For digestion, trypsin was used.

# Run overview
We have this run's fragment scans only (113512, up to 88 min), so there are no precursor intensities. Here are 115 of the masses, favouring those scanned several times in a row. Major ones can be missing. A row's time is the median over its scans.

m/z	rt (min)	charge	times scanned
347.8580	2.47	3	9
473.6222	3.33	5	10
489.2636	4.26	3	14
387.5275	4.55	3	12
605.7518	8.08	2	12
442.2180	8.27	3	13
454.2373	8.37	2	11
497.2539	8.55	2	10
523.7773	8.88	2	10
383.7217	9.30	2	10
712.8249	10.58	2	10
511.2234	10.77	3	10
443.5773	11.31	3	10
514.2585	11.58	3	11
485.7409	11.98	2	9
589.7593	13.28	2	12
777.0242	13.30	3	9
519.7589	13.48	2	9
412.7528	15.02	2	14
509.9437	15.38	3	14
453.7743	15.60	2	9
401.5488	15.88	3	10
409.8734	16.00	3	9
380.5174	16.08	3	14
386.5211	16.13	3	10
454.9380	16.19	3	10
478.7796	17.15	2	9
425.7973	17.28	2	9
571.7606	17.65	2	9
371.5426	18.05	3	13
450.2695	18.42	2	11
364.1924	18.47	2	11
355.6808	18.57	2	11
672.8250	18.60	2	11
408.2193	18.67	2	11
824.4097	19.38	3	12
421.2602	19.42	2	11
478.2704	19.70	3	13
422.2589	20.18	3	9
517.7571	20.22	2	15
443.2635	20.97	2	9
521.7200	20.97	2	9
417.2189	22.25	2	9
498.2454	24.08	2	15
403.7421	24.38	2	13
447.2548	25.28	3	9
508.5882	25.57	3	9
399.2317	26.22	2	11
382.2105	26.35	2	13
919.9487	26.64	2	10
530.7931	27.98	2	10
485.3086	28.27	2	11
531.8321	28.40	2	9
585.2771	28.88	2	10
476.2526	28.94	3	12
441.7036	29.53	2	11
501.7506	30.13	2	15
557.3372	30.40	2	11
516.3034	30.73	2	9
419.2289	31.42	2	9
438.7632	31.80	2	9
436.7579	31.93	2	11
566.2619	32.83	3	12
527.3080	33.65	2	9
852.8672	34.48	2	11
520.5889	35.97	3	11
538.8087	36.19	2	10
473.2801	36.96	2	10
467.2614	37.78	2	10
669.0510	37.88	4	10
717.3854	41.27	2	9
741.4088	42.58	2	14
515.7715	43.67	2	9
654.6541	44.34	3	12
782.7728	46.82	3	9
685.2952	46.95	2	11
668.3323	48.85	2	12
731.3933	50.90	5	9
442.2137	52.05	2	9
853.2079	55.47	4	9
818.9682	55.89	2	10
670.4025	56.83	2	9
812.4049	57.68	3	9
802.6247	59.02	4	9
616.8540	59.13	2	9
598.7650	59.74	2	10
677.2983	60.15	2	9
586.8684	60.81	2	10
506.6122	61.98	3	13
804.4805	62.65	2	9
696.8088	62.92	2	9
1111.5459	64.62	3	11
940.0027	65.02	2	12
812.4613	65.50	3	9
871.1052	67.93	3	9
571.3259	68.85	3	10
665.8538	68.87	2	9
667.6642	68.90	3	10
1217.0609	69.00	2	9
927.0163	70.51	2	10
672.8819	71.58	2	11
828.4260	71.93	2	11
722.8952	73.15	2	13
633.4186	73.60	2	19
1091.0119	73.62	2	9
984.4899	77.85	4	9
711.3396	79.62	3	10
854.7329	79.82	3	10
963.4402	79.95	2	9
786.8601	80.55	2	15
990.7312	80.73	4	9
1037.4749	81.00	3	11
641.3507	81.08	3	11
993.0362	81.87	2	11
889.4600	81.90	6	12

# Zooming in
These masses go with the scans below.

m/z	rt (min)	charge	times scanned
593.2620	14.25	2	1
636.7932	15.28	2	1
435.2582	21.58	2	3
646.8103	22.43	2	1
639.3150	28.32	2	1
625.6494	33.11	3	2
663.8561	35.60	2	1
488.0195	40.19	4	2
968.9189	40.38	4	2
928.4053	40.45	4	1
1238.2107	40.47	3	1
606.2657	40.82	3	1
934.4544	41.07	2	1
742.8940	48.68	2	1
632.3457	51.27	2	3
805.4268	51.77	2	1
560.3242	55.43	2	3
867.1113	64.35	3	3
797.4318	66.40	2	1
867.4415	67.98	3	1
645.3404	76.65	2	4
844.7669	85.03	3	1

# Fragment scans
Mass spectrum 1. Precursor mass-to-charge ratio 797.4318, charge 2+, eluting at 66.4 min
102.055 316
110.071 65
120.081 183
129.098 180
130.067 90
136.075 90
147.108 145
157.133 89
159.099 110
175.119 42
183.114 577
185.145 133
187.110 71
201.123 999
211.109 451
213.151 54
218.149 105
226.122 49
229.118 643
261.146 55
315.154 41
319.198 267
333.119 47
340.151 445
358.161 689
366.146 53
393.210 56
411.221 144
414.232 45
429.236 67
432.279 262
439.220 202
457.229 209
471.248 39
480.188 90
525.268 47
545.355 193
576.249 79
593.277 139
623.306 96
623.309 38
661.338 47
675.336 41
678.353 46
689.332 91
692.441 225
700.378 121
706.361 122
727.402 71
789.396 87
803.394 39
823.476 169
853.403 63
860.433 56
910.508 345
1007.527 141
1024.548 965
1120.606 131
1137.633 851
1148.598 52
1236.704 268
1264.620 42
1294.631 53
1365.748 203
Proposed sequence: EVEVINSMFLLTAK, probability 0.99
Fragment ions:
  102.055 a1
  120.081 imm F
  201.123 a2
  211.109 b2-18
  218.149 y2
  229.118 b2
  319.198 y3
  340.151 b3-18
  358.161 b3
  366.146 SMF internal
  414.232 VINS internal
  429.236 a4
  432.279 y4
  439.220 b4-18
  457.229 b4
  480.188 NSMF internal
  692.441 y6
  823.476 y7
  910.508 y8
  1007.527 y9-17
  1024.548 y9
  1120.606 y10-17
  1137.633 y10
  1236.704 y11
  1365.748 y12

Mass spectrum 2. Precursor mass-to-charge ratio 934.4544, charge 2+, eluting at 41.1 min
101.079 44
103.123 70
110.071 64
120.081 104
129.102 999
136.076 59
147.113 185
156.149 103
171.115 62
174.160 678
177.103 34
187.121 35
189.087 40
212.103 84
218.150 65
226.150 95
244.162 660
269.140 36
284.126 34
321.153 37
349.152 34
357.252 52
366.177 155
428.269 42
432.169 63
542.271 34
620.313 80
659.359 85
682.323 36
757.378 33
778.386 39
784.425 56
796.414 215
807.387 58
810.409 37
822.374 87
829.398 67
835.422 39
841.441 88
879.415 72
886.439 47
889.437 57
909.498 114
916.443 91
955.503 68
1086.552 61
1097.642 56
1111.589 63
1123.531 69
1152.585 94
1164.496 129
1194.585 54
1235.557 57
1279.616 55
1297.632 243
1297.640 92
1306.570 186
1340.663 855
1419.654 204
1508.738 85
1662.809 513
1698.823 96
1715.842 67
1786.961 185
Proposed sequence: GFPGPNPNMNGPMGAAIPK isolated at M+1, probability 0.99
Fragment ions:
  120.081 imm F
  129.102 y1-18
  147.113 y1
  177.103 a2
  244.162 y2
  357.252 y3
  366.177 PGPN internal
  955.503 y10
  1086.552 y11
  1297.640 y13
  1508.738 y15
  1662.809 y17

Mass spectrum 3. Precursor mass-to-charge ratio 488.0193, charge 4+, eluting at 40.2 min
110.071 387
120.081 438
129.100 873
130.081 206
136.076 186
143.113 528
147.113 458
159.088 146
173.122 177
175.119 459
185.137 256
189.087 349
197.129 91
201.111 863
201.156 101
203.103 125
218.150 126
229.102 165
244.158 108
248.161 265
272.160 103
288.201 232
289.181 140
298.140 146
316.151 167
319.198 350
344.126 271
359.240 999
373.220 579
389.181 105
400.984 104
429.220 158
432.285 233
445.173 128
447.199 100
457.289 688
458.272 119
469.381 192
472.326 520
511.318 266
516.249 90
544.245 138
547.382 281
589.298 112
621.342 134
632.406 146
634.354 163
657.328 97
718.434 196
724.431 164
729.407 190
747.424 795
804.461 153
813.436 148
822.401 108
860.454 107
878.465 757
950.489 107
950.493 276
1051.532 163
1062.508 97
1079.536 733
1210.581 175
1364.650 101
Proposed sequence: KEIELAEHEMPGLIAIR, probability 0.99
Fragment ions:
  110.071 imm H
  175.119 y1
  288.201 y2
  359.240 y3
  472.326 y4
  813.436 b7
  950.493 b8
  1062.508 b9-17
  1079.536 b9
  1210.581 b10
  1364.650 b12

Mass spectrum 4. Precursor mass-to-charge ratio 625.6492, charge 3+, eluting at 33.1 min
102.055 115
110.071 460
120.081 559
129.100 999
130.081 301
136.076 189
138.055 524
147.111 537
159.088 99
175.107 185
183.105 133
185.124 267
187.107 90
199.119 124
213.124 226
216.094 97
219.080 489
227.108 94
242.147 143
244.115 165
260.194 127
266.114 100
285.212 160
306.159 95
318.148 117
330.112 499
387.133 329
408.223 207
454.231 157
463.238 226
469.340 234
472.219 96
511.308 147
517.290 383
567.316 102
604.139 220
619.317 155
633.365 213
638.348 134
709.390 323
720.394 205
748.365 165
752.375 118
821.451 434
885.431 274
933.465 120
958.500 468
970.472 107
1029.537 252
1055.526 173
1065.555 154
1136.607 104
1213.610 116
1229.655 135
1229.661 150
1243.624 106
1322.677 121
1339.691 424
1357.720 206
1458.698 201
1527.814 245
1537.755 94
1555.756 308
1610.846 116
Proposed sequence: EAM[Oxidation]GIQSLAHTSPEFIK, probability 0.99
Fragment ions:
  102.055 a1
  110.071 imm H
  120.081 imm F
  147.111 y1
  260.194 y2
  330.112 b3-18
  387.133 b4-18
  454.231 b5-64
  633.365 y5
  720.394 y6
  821.451 y7
  958.500 y8
  1029.537 y9
  1229.655 y11
  1339.691 y12-18
  1357.720 y12
  1527.814 y14
  1610.846 y15-64
Probably co-isolated: AM[Oxidation]VPSGASTGIHEALEMR/3 at m/z 624.97, with b2 219.080, y2 306.159, b3 318.148, y6 748.365, y7 885.431, y9 1055.526, y14 1458.698, y15 1555.756

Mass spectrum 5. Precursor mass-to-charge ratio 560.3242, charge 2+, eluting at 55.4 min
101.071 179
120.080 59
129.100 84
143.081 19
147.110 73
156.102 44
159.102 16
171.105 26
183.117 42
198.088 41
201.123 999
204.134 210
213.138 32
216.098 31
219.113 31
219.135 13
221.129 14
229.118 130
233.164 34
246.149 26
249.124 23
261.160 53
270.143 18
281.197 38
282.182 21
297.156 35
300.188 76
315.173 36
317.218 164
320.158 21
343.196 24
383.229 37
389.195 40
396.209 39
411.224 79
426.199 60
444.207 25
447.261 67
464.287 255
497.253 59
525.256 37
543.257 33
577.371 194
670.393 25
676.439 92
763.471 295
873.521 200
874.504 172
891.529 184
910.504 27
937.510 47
Proposed sequence: DIQSVIFLGK, probability 0.99
Fragment ions:
  101.071 imm Q
  120.080 imm F
  198.088 QS-18 internal
  201.123 a2
  204.134 y2
  216.098 QS internal
  229.118 b2
  233.164 IF-28 internal
  261.160 IF internal
  300.188 y3-17
  317.218 y3
  426.199 b4-18
  444.207 b4
  447.261 y4-17
  464.287 y4
  577.371 y5
  676.439 y6
  763.471 y7
  873.521 y8-18
  874.504 y8-17
  891.529 y8

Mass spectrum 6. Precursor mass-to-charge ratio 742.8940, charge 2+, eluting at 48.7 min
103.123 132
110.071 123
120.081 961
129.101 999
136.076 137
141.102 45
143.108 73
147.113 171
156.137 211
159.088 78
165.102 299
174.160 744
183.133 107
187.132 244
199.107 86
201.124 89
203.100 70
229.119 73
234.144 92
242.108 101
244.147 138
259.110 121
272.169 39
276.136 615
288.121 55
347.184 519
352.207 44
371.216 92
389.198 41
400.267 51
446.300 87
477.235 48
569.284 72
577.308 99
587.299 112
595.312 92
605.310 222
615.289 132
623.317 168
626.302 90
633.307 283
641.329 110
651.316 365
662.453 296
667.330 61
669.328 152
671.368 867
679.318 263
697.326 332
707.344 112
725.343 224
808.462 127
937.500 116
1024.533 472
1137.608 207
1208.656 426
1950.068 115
Proposed sequence: FQAISEAYQVLSK isolated at M+1, probability 0.99
Fragment ions:
  120.081 imm F
  129.101 y1-18
  136.076 imm Y
  147.113 y1
  234.144 y2
  259.110 b2-17
  276.136 b2
  288.121 SEA internal
  446.300 y4
  808.462 y7
  937.500 y8
  1024.533 y9
  1137.608 y10
  1208.656 y11

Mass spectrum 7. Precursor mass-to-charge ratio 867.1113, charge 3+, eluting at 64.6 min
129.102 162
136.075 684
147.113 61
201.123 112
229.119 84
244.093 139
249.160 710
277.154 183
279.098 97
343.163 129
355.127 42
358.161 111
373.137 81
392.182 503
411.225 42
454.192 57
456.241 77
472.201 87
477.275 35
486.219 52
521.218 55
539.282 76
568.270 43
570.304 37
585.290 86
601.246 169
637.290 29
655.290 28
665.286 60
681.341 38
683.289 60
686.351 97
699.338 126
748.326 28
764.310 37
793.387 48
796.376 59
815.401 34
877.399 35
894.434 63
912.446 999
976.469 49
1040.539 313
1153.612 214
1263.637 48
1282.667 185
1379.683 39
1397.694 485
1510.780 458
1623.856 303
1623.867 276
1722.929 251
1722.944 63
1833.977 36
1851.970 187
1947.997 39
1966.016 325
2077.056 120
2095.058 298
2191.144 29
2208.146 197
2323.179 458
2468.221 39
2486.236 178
Proposed sequence: IYDLENEVLIDELKPEFAGYTK, probability 0.99
Fragment ions:
  129.102 y1-18
  136.075 imm Y
  147.113 y1
  201.123 DL-28 internal
  229.119 DL internal
  244.093 EN internal
  249.160 a2
  277.154 b2
  279.098 YD internal
  343.163 NEV internal
  355.127 ENE-18 internal
  358.161 DLE internal
  373.137 ENE internal
  392.182 b3
  411.225 y3
  472.201 DLEN internal
  486.219 LENE internal
  539.282 y5
  686.351 y6
  815.401 y7
  877.399 b7
  894.434 y8-18
  912.446 y8
  976.469 b8
  1040.539 y9
  1282.667 y11
  1379.683 y12-18
  1397.694 y12
  1510.780 y13
  1623.867 y14
  1722.929 y15
  1833.977 y16-18
  1851.970 y16
  1947.997 y17-18
  1966.016 y17
  2077.056 y18-18
  2095.058 y18
  2208.146 y19
  2323.179 y20
  2468.221 y21-18
  2486.236 y21

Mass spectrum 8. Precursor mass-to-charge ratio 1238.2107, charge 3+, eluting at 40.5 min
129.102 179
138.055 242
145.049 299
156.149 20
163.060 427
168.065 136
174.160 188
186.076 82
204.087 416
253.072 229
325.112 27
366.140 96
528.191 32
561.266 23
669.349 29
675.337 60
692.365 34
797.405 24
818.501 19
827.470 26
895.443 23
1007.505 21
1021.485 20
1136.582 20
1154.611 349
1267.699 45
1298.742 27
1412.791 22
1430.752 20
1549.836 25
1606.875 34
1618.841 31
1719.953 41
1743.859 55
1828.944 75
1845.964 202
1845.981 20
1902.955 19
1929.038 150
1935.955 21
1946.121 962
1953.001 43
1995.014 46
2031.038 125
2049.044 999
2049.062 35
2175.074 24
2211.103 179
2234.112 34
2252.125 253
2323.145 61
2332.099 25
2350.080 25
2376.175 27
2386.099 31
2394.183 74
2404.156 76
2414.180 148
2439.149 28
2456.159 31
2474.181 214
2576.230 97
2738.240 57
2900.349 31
Proposed sequence: LN[Glycan:HexNAc2Hex9]TSYIPFLQHTFHK isolated at M+2, probability 0.90
Fragment ions:
  129.102 y1-18
  138.055 HexNAc fragment oxonium
  168.065 HexNAc-2H2O oxonium
  186.076 HexNAc-H2O oxonium
  204.087 HexNAc oxonium
  366.140 HexHexNAc oxonium
  528.191 Hex2HexNAc oxonium
  561.266 b5-18
  669.349 y5
  675.337 b6-17
  692.365 b6
  797.405 y6
  1154.611 y9
  1267.699 y10
  1430.752 y11
  1618.841 y13
  1845.964 Y0
  2049.044 Y1
  2252.125 Y2
  2414.180 Y3
  2576.230 Y4

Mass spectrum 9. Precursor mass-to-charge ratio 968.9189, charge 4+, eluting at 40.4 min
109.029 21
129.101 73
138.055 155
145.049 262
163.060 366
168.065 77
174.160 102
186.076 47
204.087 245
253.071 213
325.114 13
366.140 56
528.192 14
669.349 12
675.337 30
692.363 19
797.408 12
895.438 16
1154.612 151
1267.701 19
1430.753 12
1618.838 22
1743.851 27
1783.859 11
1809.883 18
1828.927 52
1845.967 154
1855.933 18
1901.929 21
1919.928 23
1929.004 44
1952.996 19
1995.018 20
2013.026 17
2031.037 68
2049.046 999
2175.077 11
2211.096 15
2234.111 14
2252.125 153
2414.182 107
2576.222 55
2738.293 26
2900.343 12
Proposed sequence: LN[Glycan:HexNAc2Hex10]TSYIPFLQHTFHK, probability 0.90
Fragment ions:
  129.101 y1-18
  138.055 HexNAc fragment oxonium
  168.065 HexNAc-2H2O oxonium
  186.076 HexNAc-H2O oxonium
  204.087 HexNAc oxonium
  366.140 HexHexNAc oxonium
  528.192 Hex2HexNAc oxonium
  669.349 y5
  675.337 b6-17
  692.363 b6
  797.408 y6
  1154.612 y9
  1267.701 y10
  1430.753 y11
  1618.838 y13
  1845.967 Y0
  2049.046 Y1
  2252.125 Y2
  2414.182 Y3
  2576.222 Y4
  2738.293 Y5

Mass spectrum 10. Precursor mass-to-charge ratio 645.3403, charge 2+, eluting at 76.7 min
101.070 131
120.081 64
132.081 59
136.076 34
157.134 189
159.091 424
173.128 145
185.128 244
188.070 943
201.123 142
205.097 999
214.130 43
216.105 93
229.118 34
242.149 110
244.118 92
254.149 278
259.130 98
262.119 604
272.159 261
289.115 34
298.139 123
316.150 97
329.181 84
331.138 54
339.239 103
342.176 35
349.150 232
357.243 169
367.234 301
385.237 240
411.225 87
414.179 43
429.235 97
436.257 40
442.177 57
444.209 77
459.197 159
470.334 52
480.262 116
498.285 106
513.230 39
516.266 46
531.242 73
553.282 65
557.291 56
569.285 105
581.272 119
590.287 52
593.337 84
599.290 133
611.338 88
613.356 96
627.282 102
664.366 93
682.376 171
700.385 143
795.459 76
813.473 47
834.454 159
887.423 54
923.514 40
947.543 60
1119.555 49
Proposed sequence: LASIIDSLQSGW, probability 0.99
Fragment ions:
  101.070 imm Q
  157.134 a2
  159.091 imm W
  173.128 SI-28 internal
  185.128 b2
  201.123 SI internal
  205.097 y1
  229.118 ID internal
  242.149 LQ internal
  254.149 b3-18
  262.119 y2
  272.159 b3
  298.139 IDS-18 internal
  316.150 IDS internal
  329.181 SLQ internal
  331.138 y3-18
  349.150 y3
  367.234 b4-18
  385.237 b4
  429.235 SIID internal
  444.209 DSLQ internal
  459.197 y4-18
  590.287 y5
  613.356 b6
  682.376 b7-18
  700.385 b7
  795.459 b8-18
  813.473 b8
  887.423 y8-18
  923.514 b9-18

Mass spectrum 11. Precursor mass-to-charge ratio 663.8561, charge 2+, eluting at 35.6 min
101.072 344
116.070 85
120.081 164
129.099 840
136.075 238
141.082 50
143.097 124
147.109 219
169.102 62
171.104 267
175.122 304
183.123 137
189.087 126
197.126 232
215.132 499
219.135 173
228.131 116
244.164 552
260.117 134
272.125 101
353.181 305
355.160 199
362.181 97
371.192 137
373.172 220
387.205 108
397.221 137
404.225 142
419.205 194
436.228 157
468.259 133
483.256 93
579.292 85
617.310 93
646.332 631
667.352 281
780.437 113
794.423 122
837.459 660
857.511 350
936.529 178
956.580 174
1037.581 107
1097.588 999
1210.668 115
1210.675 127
Proposed sequence: STTTVGLAQALGAH, probability 0.99
Fragment ions:
  101.072 imm Q
  189.087 b2
  272.125 b3-18
  373.172 b4-18
  397.221 y4
  468.259 y5
  579.292 y6-17
  667.352 y7
  780.437 y8
  837.459 y9
  936.529 y10
  1037.581 y11

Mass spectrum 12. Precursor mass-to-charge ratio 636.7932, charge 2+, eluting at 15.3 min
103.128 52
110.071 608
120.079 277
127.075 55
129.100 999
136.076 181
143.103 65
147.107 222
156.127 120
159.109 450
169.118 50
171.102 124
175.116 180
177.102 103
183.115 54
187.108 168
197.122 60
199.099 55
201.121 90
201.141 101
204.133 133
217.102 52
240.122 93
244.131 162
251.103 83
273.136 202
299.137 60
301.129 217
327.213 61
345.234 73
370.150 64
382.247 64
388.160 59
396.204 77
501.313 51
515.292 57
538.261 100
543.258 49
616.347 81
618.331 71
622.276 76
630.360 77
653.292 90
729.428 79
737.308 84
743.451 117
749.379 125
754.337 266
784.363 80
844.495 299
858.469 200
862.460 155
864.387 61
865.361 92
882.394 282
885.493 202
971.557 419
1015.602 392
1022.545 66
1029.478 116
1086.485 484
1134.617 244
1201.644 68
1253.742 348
Proposed sequence: SVGFQTDEYAR, probability 0.99
Fragment ions:
  120.079 imm F
  136.076 imm Y
  175.116 y1
  187.108 b2
  244.131 b3
  538.261 y4
  653.292 y5
  737.308 y6-17
  754.337 y6
  864.387 b8
  865.361 y7-17
  882.394 y7
  1029.478 y8
  1086.485 y9

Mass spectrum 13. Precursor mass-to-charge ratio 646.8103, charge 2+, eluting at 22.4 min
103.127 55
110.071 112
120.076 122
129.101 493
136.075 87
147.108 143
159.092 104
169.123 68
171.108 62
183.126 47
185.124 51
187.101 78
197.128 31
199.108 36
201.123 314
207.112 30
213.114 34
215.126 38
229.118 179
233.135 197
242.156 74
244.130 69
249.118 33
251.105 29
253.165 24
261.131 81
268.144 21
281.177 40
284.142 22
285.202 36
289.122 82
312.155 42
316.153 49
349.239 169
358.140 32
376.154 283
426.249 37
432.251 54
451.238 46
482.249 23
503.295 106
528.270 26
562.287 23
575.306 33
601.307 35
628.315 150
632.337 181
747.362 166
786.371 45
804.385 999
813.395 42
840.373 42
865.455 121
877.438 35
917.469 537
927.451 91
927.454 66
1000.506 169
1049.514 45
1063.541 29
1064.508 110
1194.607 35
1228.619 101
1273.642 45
Proposed sequence: DIM[Oxidation]IGDEASAVR, probability 0.99
Fragment ions:
  201.123 a2
  229.118 b2
  312.155 b3-64
  358.140 b3-18
  376.154 b3
  503.295 y5
  632.337 y6
  747.362 y7
  786.371 y8-18
  804.385 y8
  917.469 y9
  1000.506 y10-64
  1064.508 y10

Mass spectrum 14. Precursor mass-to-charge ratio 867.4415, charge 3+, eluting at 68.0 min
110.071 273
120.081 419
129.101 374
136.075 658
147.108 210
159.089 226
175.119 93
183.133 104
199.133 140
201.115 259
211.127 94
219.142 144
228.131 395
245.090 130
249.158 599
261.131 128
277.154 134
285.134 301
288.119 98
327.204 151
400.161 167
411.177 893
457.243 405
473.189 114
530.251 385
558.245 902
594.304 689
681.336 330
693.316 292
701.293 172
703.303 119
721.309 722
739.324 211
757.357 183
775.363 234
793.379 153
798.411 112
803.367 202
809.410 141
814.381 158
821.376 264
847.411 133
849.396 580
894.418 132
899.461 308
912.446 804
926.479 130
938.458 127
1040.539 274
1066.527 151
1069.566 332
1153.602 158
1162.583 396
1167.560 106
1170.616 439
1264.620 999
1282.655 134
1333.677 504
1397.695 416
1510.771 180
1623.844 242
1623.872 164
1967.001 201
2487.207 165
Compared with scan 7, the neutral mass is about 0.99 Da heavier. The peaks in common include scan 7's b2, y8, y9, y11, y12, y13 and y14. Moved by the same mass: scan 7's y17 to 1967.001, y21 to 2487.207.
Proposed sequence: IYDLEN[Deamidated]EVLIDELKPEFAGYTK, probability 0.85
Fragment ions:
  120.081 imm F
  129.101 y1-18
  136.075 imm Y
  249.158 a2
  277.154 b2
  473.189 DLEN[Deamidated] internal
  894.418 y8-18
  912.446 y8
  926.479 y16^2
  1040.539 y9
  1162.583 y20^2
  1282.655 y11
  1397.695 y12
  1510.771 y13
  1623.872 y14
  1967.001 y17
  2487.207 y21

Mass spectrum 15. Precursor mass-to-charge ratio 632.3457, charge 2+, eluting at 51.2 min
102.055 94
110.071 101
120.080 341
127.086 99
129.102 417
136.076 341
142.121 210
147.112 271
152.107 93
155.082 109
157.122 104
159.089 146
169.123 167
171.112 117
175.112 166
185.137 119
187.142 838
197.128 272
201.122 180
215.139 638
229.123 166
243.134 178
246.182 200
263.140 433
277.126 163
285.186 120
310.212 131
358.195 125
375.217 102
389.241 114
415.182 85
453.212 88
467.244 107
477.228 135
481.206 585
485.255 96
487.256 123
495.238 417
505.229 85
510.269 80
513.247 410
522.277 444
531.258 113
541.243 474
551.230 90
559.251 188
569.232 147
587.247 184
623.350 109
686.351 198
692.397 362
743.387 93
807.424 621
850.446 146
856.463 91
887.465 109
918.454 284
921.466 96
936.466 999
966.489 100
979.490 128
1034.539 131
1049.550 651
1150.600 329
Proposed sequence: LTIEDGIFEVK, probability 0.99
Fragment ions:
  102.055 imm E
  120.080 imm F
  129.102 y1-18
  147.112 y1
  171.112 GI internal
  187.142 a2
  197.128 b2-18
  215.139 b2
  243.134 IE internal
  246.182 y2
  310.212 b3-18
  358.195 y3-17
  415.182 IEDG internal
  692.397 y6
  807.424 y7
  918.454 y8-18
  936.466 y8
  1049.550 y9
  1150.600 y10

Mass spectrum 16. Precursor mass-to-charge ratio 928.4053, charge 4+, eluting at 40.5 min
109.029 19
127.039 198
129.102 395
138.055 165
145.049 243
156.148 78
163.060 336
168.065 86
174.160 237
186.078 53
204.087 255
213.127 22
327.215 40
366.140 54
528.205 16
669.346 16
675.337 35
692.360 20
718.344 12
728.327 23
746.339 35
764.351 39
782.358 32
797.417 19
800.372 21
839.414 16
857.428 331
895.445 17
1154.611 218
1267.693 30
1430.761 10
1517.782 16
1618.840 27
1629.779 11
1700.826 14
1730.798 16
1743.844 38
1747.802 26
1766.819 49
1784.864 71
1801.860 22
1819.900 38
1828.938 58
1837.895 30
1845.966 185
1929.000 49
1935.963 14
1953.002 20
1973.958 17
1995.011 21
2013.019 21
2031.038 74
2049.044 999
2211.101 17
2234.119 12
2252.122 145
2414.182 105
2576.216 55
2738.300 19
Proposed sequence: LN[Glycan:HexNAc2Hex9]TSYIPFLQHTFHK, probability 0.90
Fragment ions:
  129.102 y1-18
  138.055 HexNAc fragment oxonium
  168.065 HexNAc-2H2O oxonium
  186.078 HexNAc-H2O oxonium
  204.087 HexNAc oxonium
  366.140 HexHexNAc oxonium
  669.346 y5
  675.337 b6-17
  692.360 b6
  1154.611 y9
  1267.693 y10
  1430.761 y11
  1517.782 y12
  1618.840 y13
  1845.966 Y0
  2049.044 Y1
  2252.122 Y2
  2414.182 Y3
  2576.216 Y4
  2738.300 Y5

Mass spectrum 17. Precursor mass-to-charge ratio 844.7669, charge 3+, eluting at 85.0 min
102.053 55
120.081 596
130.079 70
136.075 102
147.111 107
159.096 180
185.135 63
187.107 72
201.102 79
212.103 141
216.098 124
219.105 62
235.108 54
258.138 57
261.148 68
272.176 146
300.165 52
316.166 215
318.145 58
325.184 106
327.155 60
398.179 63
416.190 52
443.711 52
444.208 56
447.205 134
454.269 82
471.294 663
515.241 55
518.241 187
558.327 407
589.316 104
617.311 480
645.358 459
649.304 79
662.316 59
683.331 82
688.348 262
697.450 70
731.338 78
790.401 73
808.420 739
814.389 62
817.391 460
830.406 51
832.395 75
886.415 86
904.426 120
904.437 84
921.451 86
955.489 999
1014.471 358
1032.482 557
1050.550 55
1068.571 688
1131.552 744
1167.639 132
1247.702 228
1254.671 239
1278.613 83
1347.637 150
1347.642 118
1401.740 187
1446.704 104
Proposed sequence: WIM[Oxidation]AVAESQVFSVLFYSSPNLK, probability 0.95
Fragment ions:
  120.081 imm F
  136.075 imm Y
  147.111 y1
  187.107 SV internal
  212.103 PN internal
  216.098 SQ internal
  235.108 FS internal
  272.176 a2
  318.145 M[Oxidation]AV internal
  325.184 PNL internal
  444.208 ESQV internal
  447.205 b3
  454.269 y4-17
  471.294 y4
  518.241 b4
  558.327 y5
  589.316 a5
  617.311 b5
  645.358 y6
  688.348 b6
  790.401 y7-18
  808.420 y7
  817.391 b7
  886.415 b8-18
  904.426 b8
  955.489 y8
  1014.471 b9-18
  1032.482 b9
  1050.550 y9-18
  1068.571 y9
  1131.552 b10
  1167.639 y10
  1254.671 y11
  1278.613 b11
  1347.642 b12-18
  1401.740 y12
  1446.704 b13-18

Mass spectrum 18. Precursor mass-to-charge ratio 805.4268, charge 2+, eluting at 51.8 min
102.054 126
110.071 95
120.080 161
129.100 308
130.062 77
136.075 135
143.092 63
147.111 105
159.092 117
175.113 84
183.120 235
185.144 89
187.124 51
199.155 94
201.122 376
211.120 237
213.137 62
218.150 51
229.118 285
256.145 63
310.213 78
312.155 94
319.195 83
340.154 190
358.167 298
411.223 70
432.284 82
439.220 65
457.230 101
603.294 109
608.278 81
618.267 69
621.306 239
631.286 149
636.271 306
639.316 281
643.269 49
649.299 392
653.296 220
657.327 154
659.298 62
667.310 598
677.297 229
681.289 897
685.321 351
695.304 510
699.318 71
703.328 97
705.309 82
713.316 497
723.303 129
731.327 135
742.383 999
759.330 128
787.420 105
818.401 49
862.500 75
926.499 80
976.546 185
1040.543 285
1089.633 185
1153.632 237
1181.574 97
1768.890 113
Relative to scan 1, the neutral mass is about 15.99 Da heavier. The peaks in common include that scan's b2, b3, b4, y2, y3 and y4. Shifted by that mass: that scan's y8 to 926.499, y9 to 1040.543, y10 to 1153.632.
Proposed sequence: EVEVINSM[Oxidation]FLLTAK, probability 0.99
Fragment ions:
  102.054 a1
  120.080 imm F
  147.111 y1
  201.122 a2
  218.150 y2
  229.118 b2
  319.195 y3
  340.154 b3-18
  358.167 b3
  432.284 y4
  439.220 b4-18
  457.230 b4
  862.500 y8-64
  926.499 y8
  976.546 y9-64
  1040.543 y9
  1089.633 y10-64
  1153.632 y10

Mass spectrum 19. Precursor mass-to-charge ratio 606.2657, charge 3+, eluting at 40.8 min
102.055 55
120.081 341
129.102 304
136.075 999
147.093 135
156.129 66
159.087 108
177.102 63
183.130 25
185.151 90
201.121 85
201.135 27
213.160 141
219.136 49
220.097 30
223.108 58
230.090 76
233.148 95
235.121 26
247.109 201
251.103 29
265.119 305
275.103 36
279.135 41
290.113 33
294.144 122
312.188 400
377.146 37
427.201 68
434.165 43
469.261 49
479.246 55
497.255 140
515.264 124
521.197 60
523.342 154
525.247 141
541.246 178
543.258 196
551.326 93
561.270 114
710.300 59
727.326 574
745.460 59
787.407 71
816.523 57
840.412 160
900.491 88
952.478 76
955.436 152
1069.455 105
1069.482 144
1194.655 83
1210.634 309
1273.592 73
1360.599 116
Proposed sequence: EYYSGFNDIWNDHR isolated at M+1, probability 0.99
Fragment ions:
  102.055 a1
  120.081 imm F
  136.075 imm Y
  223.108 YS-28 internal
  251.103 YS internal
  265.119 a2
  275.103 b2-18
  377.146 FND internal
  427.201 y3
  434.165 GFND internal
  541.246 y4
  710.300 y5-17
  727.326 y5
  840.412 y6
  955.436 y7
  1069.482 y8
  1360.599 y11

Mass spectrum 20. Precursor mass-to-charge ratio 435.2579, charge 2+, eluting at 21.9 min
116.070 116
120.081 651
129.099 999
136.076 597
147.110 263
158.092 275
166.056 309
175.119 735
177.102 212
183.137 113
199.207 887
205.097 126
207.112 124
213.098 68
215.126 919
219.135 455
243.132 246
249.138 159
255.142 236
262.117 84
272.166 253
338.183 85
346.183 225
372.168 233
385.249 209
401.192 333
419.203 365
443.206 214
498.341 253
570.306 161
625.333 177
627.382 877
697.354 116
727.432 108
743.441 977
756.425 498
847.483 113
Proposed sequence: LEEILPR, probability 0.99
Fragment ions:
  158.092 y1-17
  175.119 y1
  243.132 b2
  255.142 y2-17
  272.166 y2
  385.249 y3
  498.341 y4
  627.382 y5
  756.425 y6

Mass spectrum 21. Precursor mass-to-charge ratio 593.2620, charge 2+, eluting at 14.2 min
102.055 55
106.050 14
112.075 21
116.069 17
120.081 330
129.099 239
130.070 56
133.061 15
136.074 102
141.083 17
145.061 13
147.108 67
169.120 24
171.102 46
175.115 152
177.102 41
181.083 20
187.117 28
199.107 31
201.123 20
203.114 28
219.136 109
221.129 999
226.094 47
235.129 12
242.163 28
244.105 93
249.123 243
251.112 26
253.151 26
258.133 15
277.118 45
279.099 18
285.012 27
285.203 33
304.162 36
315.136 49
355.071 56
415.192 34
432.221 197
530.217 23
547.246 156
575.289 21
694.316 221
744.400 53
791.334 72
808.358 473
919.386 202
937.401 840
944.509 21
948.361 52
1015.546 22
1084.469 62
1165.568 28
Proposed sequence: TFENFDQER, probability 0.99
Fragment ions:
  102.055 imm E
  120.081 imm F
  221.129 a2
  249.123 b2
  277.118 FE internal
  304.162 y2
  415.192 y3-17
  432.221 y3
  530.217 y4-17
  547.246 y4
  694.316 y5
  791.334 y6-17
  808.358 y6
  919.386 y7-18
  937.401 y7
  1084.469 y8

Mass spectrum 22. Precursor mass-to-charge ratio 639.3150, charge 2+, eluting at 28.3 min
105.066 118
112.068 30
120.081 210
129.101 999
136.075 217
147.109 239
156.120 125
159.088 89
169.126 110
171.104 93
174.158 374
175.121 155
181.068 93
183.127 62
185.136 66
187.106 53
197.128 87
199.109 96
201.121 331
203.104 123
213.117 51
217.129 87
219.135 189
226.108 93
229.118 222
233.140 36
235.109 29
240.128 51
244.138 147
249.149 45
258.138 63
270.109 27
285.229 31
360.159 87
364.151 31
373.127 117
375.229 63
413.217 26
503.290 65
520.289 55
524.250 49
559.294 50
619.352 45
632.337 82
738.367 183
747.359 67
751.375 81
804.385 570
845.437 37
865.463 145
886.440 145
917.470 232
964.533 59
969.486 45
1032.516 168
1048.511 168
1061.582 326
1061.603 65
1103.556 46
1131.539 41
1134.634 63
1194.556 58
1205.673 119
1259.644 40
Proposed sequence: DIMIGDEASAVR isolated at M+1, probability 0.99
Fragment ions:
  175.121 y1
  201.121 a2
  229.118 b2
  360.159 b3
  503.290 y5
  632.337 y6
  747.359 y7
  804.385 y8
  917.470 y9
  1048.511 y10

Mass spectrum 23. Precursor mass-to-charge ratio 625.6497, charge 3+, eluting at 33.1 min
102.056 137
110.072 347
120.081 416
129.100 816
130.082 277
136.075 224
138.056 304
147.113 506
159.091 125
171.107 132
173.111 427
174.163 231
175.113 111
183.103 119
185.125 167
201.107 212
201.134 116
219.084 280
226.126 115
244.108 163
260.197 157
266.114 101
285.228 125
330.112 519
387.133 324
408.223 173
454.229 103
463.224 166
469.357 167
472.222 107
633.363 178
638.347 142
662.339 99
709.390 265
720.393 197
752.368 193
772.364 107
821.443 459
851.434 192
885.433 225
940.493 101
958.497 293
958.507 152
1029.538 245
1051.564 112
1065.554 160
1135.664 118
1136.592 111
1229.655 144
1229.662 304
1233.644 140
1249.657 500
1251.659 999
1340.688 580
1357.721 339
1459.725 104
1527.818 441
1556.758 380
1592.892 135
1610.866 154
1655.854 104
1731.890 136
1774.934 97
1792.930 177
Same precursor as scan 4 and at about the same time. The peaks in common include scan 4's y5, y6, y7, y8, y9, y11, y12 and y14.
Proposed sequence: EAM[Oxidation]GIQSLAHTSPEFIK, probability 0.99
Fragment ions:
  102.056 a1
  110.072 imm H
  120.081 imm F
  147.113 y1
  260.197 y2
  330.112 b3-18
  387.133 b4-18
  454.229 b5-64
  633.363 y5
  720.393 y6
  821.443 y7
  940.493 y8-18
  958.497 y8
  1029.538 y9
  1229.655 y11
  1340.688 y12-17
  1357.721 y12
  1527.818 y14
  1610.866 y15-64

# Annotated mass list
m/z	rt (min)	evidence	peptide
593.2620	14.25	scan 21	TFENFDQER
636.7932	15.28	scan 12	SVGFQTDEYAR
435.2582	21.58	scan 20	LEEILPR
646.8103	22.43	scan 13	DIM[Oxidation]IGDEASAVR
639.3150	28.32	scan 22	DIMIGDEASAVR isolated at M+1
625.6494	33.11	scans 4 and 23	EAM[Oxidation]GIQSLAHTSPEFIK
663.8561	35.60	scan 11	STTTVGLAQALGAH
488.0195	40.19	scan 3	KEIELAEHEMPGLIAIR
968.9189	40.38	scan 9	LN[Glycan:HexNAc2Hex10]TSYIPFLQHTFHK
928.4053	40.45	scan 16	LN[Glycan:HexNAc2Hex9]TSYIPFLQHTFHK
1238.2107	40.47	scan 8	LN[Glycan:HexNAc2Hex9]TSYIPFLQHTFHK isolated at M+2
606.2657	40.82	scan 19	EYYSGFNDIWNDHR isolated at M+1
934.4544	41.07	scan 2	GFPGPNPNMNGPMGAAIPK isolated at M+1
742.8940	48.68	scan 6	FQAISEAYQVLSK isolated at M+1
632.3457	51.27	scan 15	LTIEDGIFEVK
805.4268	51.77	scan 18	EVEVINSM[Oxidation]FLLTAK
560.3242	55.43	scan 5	DIQSVIFLGK
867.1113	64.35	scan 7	IYDLENEVLIDELKPEFAGYTK
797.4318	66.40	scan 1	EVEVINSMFLLTAK
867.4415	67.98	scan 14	IYDLEN[Deamidated]EVLIDELKPEFAGYTK
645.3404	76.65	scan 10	LASIIDSLQSGW
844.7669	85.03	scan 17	WIM[Oxidation]AVAESQVFSVLFYSSPNLK